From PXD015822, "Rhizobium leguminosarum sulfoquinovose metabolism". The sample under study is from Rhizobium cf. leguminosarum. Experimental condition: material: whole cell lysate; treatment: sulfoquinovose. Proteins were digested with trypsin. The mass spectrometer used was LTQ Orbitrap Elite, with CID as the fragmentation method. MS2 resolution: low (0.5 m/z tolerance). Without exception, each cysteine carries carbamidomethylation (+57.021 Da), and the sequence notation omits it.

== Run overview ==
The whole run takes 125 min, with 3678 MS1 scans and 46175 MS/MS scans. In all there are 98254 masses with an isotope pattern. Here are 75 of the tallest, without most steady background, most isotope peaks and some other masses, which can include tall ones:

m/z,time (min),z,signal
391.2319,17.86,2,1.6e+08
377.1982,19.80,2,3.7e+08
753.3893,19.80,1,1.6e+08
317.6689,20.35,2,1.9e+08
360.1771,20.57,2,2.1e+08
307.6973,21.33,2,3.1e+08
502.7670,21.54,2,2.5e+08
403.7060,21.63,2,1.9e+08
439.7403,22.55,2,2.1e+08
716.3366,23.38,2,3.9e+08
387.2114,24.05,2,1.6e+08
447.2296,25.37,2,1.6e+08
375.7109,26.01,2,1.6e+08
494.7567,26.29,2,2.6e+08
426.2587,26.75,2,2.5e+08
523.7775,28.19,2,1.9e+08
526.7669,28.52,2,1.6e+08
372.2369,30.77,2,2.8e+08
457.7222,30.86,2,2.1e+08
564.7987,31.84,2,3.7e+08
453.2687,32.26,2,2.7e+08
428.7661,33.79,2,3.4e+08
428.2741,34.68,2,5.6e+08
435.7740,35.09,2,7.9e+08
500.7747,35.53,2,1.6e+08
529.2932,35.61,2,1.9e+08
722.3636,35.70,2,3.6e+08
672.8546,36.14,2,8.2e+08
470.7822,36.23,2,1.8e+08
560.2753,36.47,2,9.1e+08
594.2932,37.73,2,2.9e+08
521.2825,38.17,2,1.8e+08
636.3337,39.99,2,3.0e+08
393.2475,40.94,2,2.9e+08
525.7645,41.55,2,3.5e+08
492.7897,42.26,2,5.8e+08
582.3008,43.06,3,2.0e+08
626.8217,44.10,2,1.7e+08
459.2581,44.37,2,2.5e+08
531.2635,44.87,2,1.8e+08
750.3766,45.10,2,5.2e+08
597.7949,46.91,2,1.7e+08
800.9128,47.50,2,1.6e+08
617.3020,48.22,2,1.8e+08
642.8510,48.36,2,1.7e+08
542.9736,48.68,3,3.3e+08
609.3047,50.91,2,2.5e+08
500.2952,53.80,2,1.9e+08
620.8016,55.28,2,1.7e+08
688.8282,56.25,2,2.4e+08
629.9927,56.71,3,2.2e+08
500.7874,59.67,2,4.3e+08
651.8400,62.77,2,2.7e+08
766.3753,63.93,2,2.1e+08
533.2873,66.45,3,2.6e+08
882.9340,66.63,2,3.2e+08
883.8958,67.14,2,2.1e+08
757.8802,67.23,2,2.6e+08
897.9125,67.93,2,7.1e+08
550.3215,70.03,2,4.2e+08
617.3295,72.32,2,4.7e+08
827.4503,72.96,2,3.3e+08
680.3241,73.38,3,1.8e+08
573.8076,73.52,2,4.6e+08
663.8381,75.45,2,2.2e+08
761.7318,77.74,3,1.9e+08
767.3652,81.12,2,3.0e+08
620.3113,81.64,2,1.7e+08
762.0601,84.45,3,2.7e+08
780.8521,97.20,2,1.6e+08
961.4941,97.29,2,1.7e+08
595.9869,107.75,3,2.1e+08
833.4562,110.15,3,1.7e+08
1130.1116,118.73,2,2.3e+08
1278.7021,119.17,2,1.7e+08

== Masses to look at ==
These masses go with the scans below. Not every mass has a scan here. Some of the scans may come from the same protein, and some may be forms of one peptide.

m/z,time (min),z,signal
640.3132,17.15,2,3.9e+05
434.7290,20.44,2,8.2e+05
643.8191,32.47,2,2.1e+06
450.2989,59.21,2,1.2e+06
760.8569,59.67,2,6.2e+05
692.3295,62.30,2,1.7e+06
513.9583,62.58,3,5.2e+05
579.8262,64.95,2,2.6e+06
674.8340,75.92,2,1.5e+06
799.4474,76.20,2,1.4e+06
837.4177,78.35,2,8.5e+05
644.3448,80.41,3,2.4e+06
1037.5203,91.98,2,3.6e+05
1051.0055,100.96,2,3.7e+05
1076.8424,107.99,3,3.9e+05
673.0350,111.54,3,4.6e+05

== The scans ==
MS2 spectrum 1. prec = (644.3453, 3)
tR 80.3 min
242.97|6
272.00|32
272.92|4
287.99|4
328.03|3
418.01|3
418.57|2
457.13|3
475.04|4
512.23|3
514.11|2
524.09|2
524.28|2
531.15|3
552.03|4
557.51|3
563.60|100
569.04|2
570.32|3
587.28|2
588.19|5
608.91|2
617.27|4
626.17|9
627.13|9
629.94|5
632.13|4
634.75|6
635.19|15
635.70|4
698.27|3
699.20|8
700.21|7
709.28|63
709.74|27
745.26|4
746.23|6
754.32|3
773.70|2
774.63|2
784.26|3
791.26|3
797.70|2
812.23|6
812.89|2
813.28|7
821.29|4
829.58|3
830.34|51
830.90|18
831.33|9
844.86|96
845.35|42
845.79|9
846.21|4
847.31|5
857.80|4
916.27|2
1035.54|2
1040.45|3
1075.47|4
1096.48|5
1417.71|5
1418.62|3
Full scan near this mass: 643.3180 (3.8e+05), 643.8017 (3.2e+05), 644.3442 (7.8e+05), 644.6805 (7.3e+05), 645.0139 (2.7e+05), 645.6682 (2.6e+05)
Interpretation: IEPSSLDQLLHPTIDPR 99%
Annotation:
* 272.00 = y2
* 698.27 = y6
* 1417.71 = y12
* 709.28 = y12++
* 844.86 = y15++
* 563.60 = y15+++
* 242.97 = b2
* 514.11 = b5
* 627.13 = b6
* 1096.48 = b10
* 617.27 = b11++
* 830.34 = b15++
* 1418.62 = y12 isotope

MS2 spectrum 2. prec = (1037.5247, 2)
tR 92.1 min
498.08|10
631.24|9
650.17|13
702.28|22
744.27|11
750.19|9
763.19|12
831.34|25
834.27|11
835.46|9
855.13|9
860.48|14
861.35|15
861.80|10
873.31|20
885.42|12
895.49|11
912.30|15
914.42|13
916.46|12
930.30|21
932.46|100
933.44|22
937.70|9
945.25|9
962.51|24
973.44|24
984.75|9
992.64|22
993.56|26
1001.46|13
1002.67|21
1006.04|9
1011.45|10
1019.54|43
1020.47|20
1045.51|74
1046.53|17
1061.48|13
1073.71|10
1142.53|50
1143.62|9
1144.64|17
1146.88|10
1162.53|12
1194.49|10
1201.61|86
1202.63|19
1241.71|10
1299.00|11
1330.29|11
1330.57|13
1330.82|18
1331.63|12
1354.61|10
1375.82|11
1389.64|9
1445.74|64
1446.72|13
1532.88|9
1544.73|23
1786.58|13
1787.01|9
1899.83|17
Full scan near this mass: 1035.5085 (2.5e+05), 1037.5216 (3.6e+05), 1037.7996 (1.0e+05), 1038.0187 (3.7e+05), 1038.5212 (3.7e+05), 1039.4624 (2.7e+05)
Interpretation: IAVDMVDEGVITEDEAVLR 99%
Annotation:
* 702.28 = y6
* 831.34 = y7
* 932.46 = y8
* 1045.51 = y9
* 1144.64 = y10
* 1201.61 = y11
* 1330.82 = y12
* 1445.74 = y13
* 1544.73 = y14
* 744.27 = b7
* 873.31 = b8
* 930.30 = b9
* 1142.53 = b11
* 1899.83 = b18
* 914.42 = y8-H2O
* 912.30 = b9-H2O
* 1011.45 = b10-H2O
* 1354.61 = b13-H2O
* 933.44 = y8 isotope
* 1046.53 = y9 isotope
* 1143.62 = b11 isotope
* 1202.63 = y11 isotope
* 1331.63 = y12 isotope
* 1446.72 = y13 isotope

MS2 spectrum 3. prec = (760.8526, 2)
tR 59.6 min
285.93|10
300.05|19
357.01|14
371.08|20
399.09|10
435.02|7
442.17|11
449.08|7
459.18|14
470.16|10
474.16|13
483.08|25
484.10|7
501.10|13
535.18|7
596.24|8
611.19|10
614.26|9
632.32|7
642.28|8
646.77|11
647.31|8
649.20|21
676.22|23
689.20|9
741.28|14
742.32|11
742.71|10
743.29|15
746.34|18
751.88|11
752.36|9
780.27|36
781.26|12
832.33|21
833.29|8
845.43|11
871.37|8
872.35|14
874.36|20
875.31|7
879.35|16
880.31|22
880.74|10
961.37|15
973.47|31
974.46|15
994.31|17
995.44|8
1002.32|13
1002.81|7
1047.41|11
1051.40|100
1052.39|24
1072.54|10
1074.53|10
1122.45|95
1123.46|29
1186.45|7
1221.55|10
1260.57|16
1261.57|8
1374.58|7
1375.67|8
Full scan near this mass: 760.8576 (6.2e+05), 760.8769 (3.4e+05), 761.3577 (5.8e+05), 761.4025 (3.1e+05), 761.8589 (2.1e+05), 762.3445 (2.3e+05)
Interpretation: IDAVAGDVMNEAGMK 90%
Annotation:
* 535.18 = y5
* 649.20 = y6
* 780.27 = y7
* 879.35 = y8
* 994.31 = y9
* 1051.40 = y10
* 1122.45 = y11
* 1221.55 = y12
* 611.19 = y12++
* 646.77 = y13++
* 300.05 = b3
* 399.09 = b4
* 470.16 = b5
* 642.28 = b7
* 741.28 = b8
* 872.35 = b9
* 1186.45 = b12
* 1374.58 = b14
* 632.32 = y6-NH3
* 371.08 = a4
* 442.17 = a5
* 614.26 = a7
* 751.88 = p-H2O++
* 781.26 = y7 isotope
* 995.44 = y9 isotope
* 1052.39 = y10 isotope
* 1123.46 = y11 isotope
* 1375.67 = b14 isotope

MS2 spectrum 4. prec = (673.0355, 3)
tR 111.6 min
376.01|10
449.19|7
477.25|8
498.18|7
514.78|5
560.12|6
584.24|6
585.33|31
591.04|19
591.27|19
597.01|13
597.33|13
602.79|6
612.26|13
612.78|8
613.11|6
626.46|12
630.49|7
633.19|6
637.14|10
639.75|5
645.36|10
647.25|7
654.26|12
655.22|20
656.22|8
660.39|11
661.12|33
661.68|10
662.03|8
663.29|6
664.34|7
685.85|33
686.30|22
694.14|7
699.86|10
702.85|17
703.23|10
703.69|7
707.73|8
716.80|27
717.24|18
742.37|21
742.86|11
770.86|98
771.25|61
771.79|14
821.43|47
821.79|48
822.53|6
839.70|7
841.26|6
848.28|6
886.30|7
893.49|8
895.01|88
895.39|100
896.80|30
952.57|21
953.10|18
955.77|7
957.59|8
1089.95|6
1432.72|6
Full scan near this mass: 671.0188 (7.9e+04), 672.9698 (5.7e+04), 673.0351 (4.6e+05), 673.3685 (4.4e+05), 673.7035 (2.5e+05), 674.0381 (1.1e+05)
Interpretation: LDFTGLFTVMHGLPVTIR 99%
Annotation:
* 585.33 = y5
* 612.26 = y11++
* 685.85 = y12++
* 742.37 = y13++
* 770.86 = y14++
* 821.79 = y15++
* 895.01 = y16++
* 597.01 = y16+++
* 952.57 = y17++
* 376.01 = b3
* 477.25 = b4
* 647.25 = b6
* 895.39 = b8
* 660.39 = b12++
* 1432.72 = b13
* 716.80 = b13++
* 449.19 = a4

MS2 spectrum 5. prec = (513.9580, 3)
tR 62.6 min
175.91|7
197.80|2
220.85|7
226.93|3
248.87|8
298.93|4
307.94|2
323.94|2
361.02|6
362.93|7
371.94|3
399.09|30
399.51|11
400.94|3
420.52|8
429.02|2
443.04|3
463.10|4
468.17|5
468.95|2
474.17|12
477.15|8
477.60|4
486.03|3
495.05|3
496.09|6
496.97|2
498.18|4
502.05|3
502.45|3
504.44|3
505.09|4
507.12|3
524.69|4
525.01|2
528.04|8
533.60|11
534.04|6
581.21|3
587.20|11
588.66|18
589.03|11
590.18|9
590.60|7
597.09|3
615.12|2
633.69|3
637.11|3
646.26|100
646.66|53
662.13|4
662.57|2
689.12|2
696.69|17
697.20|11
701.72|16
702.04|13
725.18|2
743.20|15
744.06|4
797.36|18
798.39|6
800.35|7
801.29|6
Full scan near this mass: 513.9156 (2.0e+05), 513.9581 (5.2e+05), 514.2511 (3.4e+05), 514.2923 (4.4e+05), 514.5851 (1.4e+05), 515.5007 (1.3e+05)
Interpretation: HFGSVSQPLLLSVR 99%
Annotation:
* 361.02 = y3
* 474.17 = y4
* 587.20 = y5
* 797.36 = y7
* 399.09 = y7++
* 701.72 = y13++
* 429.02 = b4
* 528.04 = b5
* 615.12 = b6
* 743.20 = b7
* 420.52 = b8++
* 477.15 = b9++
* 533.60 = b10++
* 633.69 = b12++
* 597.09 = b6-H2O
* 725.18 = b7-H2O
* 744.06 = b7 isotope
* 798.39 = y7 isotope

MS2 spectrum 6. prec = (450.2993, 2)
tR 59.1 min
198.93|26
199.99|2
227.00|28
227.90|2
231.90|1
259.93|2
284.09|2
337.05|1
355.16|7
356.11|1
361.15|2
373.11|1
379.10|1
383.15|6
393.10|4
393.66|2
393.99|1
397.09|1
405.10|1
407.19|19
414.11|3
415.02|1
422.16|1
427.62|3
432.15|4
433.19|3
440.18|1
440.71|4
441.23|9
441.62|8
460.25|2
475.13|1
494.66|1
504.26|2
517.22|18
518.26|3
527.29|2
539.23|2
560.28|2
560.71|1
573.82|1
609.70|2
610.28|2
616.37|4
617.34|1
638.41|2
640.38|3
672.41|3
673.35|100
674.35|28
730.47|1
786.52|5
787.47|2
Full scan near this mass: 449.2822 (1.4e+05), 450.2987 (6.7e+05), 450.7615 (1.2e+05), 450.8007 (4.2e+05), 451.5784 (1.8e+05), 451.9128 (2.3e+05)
Interpretation: LLGVGVTLK 99%
Annotation:
* 517.22 = y5
* 616.37 = y6
* 673.35 = y7
* 786.52 = y8
* 227.00 = b2
* 284.09 = b3
* 383.15 = b4
* 539.23 = b6
* 640.38 = b7
* 355.16 = a4
* 441.23 = p-H2O++
* 518.26 = y5 isotope
* 617.34 = y6 isotope
* 674.35 = y7 isotope
* 787.47 = y8 isotope

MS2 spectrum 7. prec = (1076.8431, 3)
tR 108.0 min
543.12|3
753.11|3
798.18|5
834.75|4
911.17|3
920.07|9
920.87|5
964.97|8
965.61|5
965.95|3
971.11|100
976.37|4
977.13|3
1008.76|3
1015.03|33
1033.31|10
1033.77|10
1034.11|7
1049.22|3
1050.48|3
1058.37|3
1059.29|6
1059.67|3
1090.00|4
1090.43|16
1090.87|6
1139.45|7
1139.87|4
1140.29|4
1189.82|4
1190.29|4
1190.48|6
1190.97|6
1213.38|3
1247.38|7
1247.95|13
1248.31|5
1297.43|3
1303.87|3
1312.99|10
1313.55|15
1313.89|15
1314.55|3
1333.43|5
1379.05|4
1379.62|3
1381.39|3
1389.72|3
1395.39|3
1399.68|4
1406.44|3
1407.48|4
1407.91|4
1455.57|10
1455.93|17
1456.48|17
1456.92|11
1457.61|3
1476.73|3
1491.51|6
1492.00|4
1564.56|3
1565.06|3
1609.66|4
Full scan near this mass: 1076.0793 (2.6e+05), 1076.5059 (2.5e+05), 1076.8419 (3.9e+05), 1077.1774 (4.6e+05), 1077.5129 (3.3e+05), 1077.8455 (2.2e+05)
Interpretation: VSMPGMMDTVLNLGLNDETVQALGHDAGDAR selected as M+1 90%
Annotation:
* 920.07 = y18++
* 1033.31 = y20++
* 1090.43 = y21++
* 1139.87 = y22++
* 1190.29 = y23++
* 1247.95 = y24++
* 1313.55 = y25++
* 1455.93 = y28++
* 971.11 = y28+++
* 1389.72 = b13
* 1059.67 = b20++

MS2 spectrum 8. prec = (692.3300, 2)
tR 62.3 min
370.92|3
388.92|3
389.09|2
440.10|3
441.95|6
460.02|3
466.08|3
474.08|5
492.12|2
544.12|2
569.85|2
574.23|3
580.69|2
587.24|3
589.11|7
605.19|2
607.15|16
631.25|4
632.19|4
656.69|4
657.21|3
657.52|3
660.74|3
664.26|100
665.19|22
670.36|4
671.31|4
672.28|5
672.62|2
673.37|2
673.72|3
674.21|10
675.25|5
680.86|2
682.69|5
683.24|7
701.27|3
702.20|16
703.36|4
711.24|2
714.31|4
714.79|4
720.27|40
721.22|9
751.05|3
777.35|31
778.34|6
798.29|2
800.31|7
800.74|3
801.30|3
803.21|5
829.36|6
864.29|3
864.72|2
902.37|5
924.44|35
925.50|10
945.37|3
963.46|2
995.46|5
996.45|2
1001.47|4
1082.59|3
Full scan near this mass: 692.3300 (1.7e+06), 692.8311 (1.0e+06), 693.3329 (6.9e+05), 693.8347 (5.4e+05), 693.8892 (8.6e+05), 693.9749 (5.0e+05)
Interpretation: DDASAFIPTYQR 99%
Annotation:
* 466.08 = y3
* 664.26 = y5
* 777.35 = y6
* 924.44 = y7
* 995.46 = y8
* 1082.59 = y9
* 389.09 = b4
* 460.02 = b5
* 607.15 = b6
* 720.27 = b7
* 589.11 = b6-H2O
* 702.20 = b7-H2O
* 665.19 = y5 isotope
* 703.36 = b7-H2O isotope
* 721.22 = b7 isotope
* 778.34 = y6 isotope
* 925.50 = y7 isotope
* 996.45 = y8 isotope

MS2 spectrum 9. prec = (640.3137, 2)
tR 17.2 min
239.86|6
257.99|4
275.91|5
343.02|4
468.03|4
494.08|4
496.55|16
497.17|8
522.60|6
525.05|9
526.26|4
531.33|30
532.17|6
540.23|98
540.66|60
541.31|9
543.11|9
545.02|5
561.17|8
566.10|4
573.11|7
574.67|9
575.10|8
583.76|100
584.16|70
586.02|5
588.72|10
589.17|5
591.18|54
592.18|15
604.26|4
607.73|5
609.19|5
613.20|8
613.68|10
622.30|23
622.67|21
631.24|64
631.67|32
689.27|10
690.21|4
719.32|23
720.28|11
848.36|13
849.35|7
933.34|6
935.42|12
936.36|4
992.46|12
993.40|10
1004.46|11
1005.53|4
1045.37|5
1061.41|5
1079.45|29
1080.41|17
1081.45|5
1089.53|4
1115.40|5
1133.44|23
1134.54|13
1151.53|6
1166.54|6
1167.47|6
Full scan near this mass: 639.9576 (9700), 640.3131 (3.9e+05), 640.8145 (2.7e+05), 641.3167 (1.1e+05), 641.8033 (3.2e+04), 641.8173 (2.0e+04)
Interpretation: ISSGSEKPSMEK 65%; LSSGSEKPSMEK 30%
These differ only by I and L, which have the same mass.
Annotation (top candidate):
* 494.08 = y4
* 591.18 = y5
* 719.32 = y6
* 848.36 = y7
* 935.42 = y8
* 992.46 = y9
* 497.17 = y9++
* 1079.45 = y10
* 540.23 = y10++
* 1166.54 = y11
* 583.76 = y11++
* 561.17 = b6
* 689.27 = b7
* 1004.46 = b10
* 1133.44 = b11
* 1061.41 = y10-H2O
* 531.33 = y10-H2O++
* 574.67 = y11-H2O++
* 543.11 = b6-H2O
* 1115.40 = b11-H2O
* 631.24 = p-H2O++
* 592.18 = y5 isotope
* 690.21 = b7 isotope
* 720.28 = y6 isotope
* 849.35 = y7 isotope
* 936.36 = y8 isotope
* 993.40 = y9 isotope
* 1005.53 = b10 isotope
* 1080.41 = y10 isotope
* 1134.54 = b11 isotope

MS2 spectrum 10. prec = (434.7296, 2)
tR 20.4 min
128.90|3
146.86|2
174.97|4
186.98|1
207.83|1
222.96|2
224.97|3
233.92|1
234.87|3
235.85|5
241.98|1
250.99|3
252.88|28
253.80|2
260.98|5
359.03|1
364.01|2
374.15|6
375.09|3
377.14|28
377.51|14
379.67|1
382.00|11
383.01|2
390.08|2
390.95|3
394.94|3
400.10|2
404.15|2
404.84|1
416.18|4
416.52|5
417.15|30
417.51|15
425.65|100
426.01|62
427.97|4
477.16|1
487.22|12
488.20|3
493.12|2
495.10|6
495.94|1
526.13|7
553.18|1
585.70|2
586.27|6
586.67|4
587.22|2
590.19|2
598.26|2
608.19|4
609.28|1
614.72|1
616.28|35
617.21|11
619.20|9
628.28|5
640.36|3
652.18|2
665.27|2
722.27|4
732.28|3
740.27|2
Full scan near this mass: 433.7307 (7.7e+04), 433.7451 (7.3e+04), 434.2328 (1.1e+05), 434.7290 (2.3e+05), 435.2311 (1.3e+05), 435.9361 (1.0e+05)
Interpretation: DHEILGGK 99%
Annotation:
* 260.98 = y3
* 374.15 = y4
* 487.22 = y5
* 616.28 = y6
* 377.14 = y7++
* 252.88 = b2
* 382.00 = b3
* 495.10 = b4
* 608.19 = b5
* 665.27 = b6
* 722.27 = b7
* 128.90 = y1-H2O
* 364.01 = b3-H2O
* 590.19 = b5-H2O
* 224.97 = a2
* 425.65 = p-H2O++
* 383.01 = b3 isotope
* 488.20 = y5 isotope
* 495.94 = b4 isotope
* 609.28 = b5 isotope
* 617.21 = y6 isotope

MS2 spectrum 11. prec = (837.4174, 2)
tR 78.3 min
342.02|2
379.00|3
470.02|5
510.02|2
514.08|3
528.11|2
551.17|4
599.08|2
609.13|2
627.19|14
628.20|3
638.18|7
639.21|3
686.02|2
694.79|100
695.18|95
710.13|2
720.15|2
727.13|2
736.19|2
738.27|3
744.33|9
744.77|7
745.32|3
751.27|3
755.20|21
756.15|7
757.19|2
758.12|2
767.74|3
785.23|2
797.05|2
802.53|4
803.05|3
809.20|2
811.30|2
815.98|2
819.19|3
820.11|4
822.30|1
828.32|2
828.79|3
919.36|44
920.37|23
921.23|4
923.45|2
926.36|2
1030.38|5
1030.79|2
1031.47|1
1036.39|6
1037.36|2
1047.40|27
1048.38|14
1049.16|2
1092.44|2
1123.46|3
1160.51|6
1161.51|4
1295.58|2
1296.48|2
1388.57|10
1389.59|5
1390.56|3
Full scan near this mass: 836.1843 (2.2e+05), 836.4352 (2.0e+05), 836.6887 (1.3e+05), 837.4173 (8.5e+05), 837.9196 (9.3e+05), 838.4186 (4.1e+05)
Interpretation: GEVPMIQPALSGDFGR 99%
Annotation:
* 379.00 = y3
* 551.17 = y5
* 638.18 = y6
* 751.27 = y7
* 919.36 = y9
* 1047.40 = y10
* 1160.51 = y11
* 1388.57 = y13
* 694.79 = y13++
* 744.33 = y14++
* 514.08 = b5
* 627.19 = b6
* 755.20 = b7
* 923.45 = b9
* 1036.39 = b10
* 1123.46 = b11
* 1030.38 = y10-NH3
* 738.27 = b7-NH3
* 828.32 = p-H2O++
* 628.20 = b6 isotope
* 639.21 = y6 isotope
* 756.15 = b7 isotope
* 920.37 = y9 isotope
* 1037.36 = b10 isotope
* 1048.38 = y10 isotope
* 1161.51 = y11 isotope
* 1389.59 = y13 isotope

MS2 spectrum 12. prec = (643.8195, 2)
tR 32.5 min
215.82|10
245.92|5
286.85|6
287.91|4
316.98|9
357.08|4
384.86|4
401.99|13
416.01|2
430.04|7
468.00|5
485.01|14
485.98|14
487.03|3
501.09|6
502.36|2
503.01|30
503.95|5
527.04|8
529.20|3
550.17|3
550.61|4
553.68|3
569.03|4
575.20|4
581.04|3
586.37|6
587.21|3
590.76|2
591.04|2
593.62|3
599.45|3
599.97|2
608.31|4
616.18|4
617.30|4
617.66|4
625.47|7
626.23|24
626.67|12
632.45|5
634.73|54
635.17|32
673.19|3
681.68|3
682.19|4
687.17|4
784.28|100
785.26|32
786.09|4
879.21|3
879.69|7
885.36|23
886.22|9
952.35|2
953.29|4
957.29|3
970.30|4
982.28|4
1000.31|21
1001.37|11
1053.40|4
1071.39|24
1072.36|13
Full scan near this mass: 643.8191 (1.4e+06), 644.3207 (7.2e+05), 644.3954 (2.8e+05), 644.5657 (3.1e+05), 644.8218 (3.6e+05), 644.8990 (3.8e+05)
Interpretation: TNADTPADALAAR 99%
Annotation:
* 245.92 = y2
* 316.98 = y3
* 430.04 = y4
* 501.09 = y5
* 616.18 = y6
* 687.17 = y7
* 784.28 = y8
* 885.36 = y9
* 1000.31 = y10
* 1071.39 = y11
* 215.82 = b2
* 401.99 = b4
* 503.01 = b5
* 970.30 = b10
* 982.28 = y10-H2O
* 1053.40 = y11-H2O
* 527.04 = y11-H2O++
* 384.86 = b4-NH3
* 485.01 = b5-H2O
* 485.98 = b5-NH3
* 952.35 = b10-H2O
* 953.29 = b10-NH3
* 634.73 = p-H2O++
* 487.03 = b5-NH3 isotope
* 503.95 = b5 isotope
* 785.26 = y8 isotope
* 886.22 = y9 isotope
* 1001.37 = y10 isotope
* 1072.36 = y11 isotope

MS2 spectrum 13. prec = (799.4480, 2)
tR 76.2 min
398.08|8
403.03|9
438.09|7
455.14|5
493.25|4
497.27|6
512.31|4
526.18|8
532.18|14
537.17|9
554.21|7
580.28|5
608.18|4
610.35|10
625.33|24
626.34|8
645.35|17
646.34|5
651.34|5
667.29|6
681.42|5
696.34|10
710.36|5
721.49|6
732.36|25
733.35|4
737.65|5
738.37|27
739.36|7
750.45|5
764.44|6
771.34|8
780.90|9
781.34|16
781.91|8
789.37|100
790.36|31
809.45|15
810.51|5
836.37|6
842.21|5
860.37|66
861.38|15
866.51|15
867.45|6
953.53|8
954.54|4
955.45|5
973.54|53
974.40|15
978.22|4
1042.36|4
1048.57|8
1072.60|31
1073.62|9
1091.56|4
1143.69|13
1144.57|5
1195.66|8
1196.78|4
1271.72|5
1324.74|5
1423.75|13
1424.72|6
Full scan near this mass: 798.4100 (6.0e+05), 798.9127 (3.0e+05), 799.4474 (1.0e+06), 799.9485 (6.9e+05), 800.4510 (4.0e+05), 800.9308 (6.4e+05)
Interpretation: LAAAQAVIAGSLEEVR 99%
Annotation:
* 403.03 = y3
* 532.18 = y4
* 645.35 = y5
* 732.36 = y6
* 789.37 = y7
* 860.37 = y8
* 973.54 = y9
* 1072.60 = y10
* 537.17 = y10++
* 1143.69 = y11
* 1271.72 = y12
* 455.14 = b5
* 526.18 = b6
* 625.33 = b7
* 738.37 = b8
* 809.45 = b9
* 866.51 = b10
* 953.53 = b11
* 1195.66 = b13
* 1423.75 = b15
* 771.34 = y7-H2O
* 955.45 = y9-H2O
* 721.49 = b8-NH3
* 1048.57 = b12-H2O
* 626.34 = b7 isotope
* 646.34 = y5 isotope
* 733.35 = y6 isotope
* 739.36 = b8 isotope
* 810.51 = b9 isotope
* 861.38 = y8 isotope
* 867.45 = b10 isotope
* 954.54 = b11 isotope
* 974.40 = y9 isotope
* 1073.62 = y10 isotope
* 1144.57 = y11 isotope
* 1196.78 = b13 isotope
* 1424.72 = b15 isotope

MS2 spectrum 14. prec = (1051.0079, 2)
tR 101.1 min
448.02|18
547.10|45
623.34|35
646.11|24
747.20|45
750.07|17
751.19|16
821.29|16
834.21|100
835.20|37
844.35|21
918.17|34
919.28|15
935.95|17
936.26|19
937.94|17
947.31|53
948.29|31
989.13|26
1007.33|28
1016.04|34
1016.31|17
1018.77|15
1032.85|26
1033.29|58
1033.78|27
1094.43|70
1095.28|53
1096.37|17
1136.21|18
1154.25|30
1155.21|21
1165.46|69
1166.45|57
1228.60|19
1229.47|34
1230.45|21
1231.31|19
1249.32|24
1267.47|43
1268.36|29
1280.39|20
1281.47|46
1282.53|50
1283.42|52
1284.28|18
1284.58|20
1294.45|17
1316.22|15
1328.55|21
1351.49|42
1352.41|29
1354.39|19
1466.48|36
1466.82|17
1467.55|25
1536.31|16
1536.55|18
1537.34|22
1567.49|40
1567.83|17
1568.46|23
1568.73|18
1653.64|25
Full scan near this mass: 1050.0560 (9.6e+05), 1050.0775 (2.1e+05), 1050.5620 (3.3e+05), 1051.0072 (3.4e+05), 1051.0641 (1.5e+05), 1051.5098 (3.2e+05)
Interpretation: TGVEFTDGEAFLSTVVTDGR 99%
Annotation:
* 448.02 = y4
* 547.10 = y5
* 646.11 = y6
* 747.20 = y7
* 834.21 = y8
* 947.31 = y9
* 1094.43 = y10
* 1165.46 = y11
* 1294.45 = y12
* 1351.49 = y13
* 1466.48 = y14
* 1567.49 = y15
* 750.07 = b7
* 936.26 = b9
* 1007.33 = b10
* 1154.25 = b11
* 1267.47 = b12
* 1354.39 = b13
* 1653.64 = b16
* 918.17 = b9-H2O
* 1136.21 = b11-H2O
* 1249.32 = b12-H2O
* 1536.55 = b15-H2O
* 835.20 = y8 isotope
* 919.28 = b9-H2O isotope
* 948.29 = y9 isotope
* 1095.28 = y10 isotope
* 1155.21 = b11 isotope
* 1166.45 = y11 isotope
* 1268.36 = b12 isotope
* 1352.41 = y13 isotope

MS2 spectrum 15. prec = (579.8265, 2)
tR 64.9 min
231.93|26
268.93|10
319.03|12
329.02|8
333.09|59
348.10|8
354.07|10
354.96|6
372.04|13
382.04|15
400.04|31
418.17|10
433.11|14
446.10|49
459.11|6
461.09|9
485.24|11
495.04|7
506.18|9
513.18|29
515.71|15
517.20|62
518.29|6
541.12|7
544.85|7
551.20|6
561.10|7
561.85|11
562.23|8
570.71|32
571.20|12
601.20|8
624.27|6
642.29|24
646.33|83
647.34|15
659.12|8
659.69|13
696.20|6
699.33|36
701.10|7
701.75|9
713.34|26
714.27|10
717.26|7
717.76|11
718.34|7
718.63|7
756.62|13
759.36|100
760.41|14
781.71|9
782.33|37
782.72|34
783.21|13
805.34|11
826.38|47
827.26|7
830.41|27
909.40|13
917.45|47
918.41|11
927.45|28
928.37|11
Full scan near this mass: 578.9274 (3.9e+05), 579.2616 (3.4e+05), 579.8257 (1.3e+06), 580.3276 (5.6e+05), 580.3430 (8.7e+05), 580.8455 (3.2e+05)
Interpretation: AGISAIEAITGR 99%
Annotation:
* 231.93 = y2
* 333.09 = y3
* 446.10 = y4
* 517.20 = y5
* 646.33 = y6
* 759.36 = y7
* 830.41 = y8
* 917.45 = y9
* 459.11 = y9++
* 515.71 = y10++
* 329.02 = b4
* 400.04 = b5
* 513.18 = b6
* 642.29 = b7
* 713.34 = b8
* 826.38 = b9
* 927.45 = b10
* 382.04 = b5-H2O
* 624.27 = b7-H2O
* 909.40 = b10-H2O
* 485.24 = a6
* 570.71 = p-H2O++
* 518.29 = y5 isotope
* 647.34 = y6 isotope
* 714.27 = b8 isotope
* 760.41 = y7 isotope
* 827.26 = b9 isotope
* 918.41 = y9 isotope
* 928.37 = b10 isotope

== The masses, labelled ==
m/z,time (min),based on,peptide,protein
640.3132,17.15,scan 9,ISSGSEKPSMEK (I or L uncertain),"Pyruvate, phosphate dikinase (A0A154I8T6)"
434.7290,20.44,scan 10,DHEILGGK,"Pyruvate, phosphate dikinase (A0A154I8T6)"
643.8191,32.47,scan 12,TNADTPADALAAR,"Pyruvate, phosphate dikinase (A0A154I8T6)"
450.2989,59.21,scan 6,LLGVGVTLK,"Pyruvate, phosphate dikinase (A0A154I8T6)"
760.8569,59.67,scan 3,IDAVAGDVMNEAGMK,"Pyruvate, phosphate dikinase (A0A154I8T6)"
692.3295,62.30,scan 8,DDASAFIPTYQR,"Pyruvate, phosphate dikinase (A0A154I8T6)"
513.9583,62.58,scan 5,HFGSVSQPLLLSVR,"a variant or close relative of Pyruvate, phosphate dikinase (A0A154I8T6)"
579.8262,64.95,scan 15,AGISAIEAITGR,"Pyruvate, phosphate dikinase (A0A154I8T6)"
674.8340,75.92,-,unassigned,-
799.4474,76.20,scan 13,LAAAQAVIAGSLEEVR,"a variant or close relative of Pyruvate, phosphate dikinase (A0A154I8T6)"
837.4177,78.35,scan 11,GEVPMIQPALSGDFGR,"Pyruvate, phosphate dikinase (A0A154I8T6)"
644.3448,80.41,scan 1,IEPSSLDQLLHPTIDPR,"Pyruvate, phosphate dikinase (A0A154I8T6)"
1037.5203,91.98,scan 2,IAVDMVDEGVITEDEAVLR,"Pyruvate, phosphate dikinase (A0A154I8T6)"
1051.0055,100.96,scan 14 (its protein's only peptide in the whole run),TGVEFTDGEAFLSTVVTDGR,DUF1349 domain-containing protein (A0A7X0DSB4) (rests on one peptide)
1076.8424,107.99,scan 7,VSMPGMMDTVLNLGLNDETVQALGHDAGDAR selected as M+1,"Pyruvate, phosphate dikinase (A0A154I8T6)"
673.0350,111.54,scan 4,LDFTGLFTVMHGLPVTIR,"Pyruvate, phosphate dikinase (A0A154I8T6)"

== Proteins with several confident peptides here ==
- Scans 1, 2, 3, 4, 5, 6, 7, 8, 9, 10, 11, 12, 13 and 15: 14 peptides of Pyruvate, phosphate dikinase (A4A59_33030, A0A154I8T6, Rhizobium leguminosarum) or of its close relatives.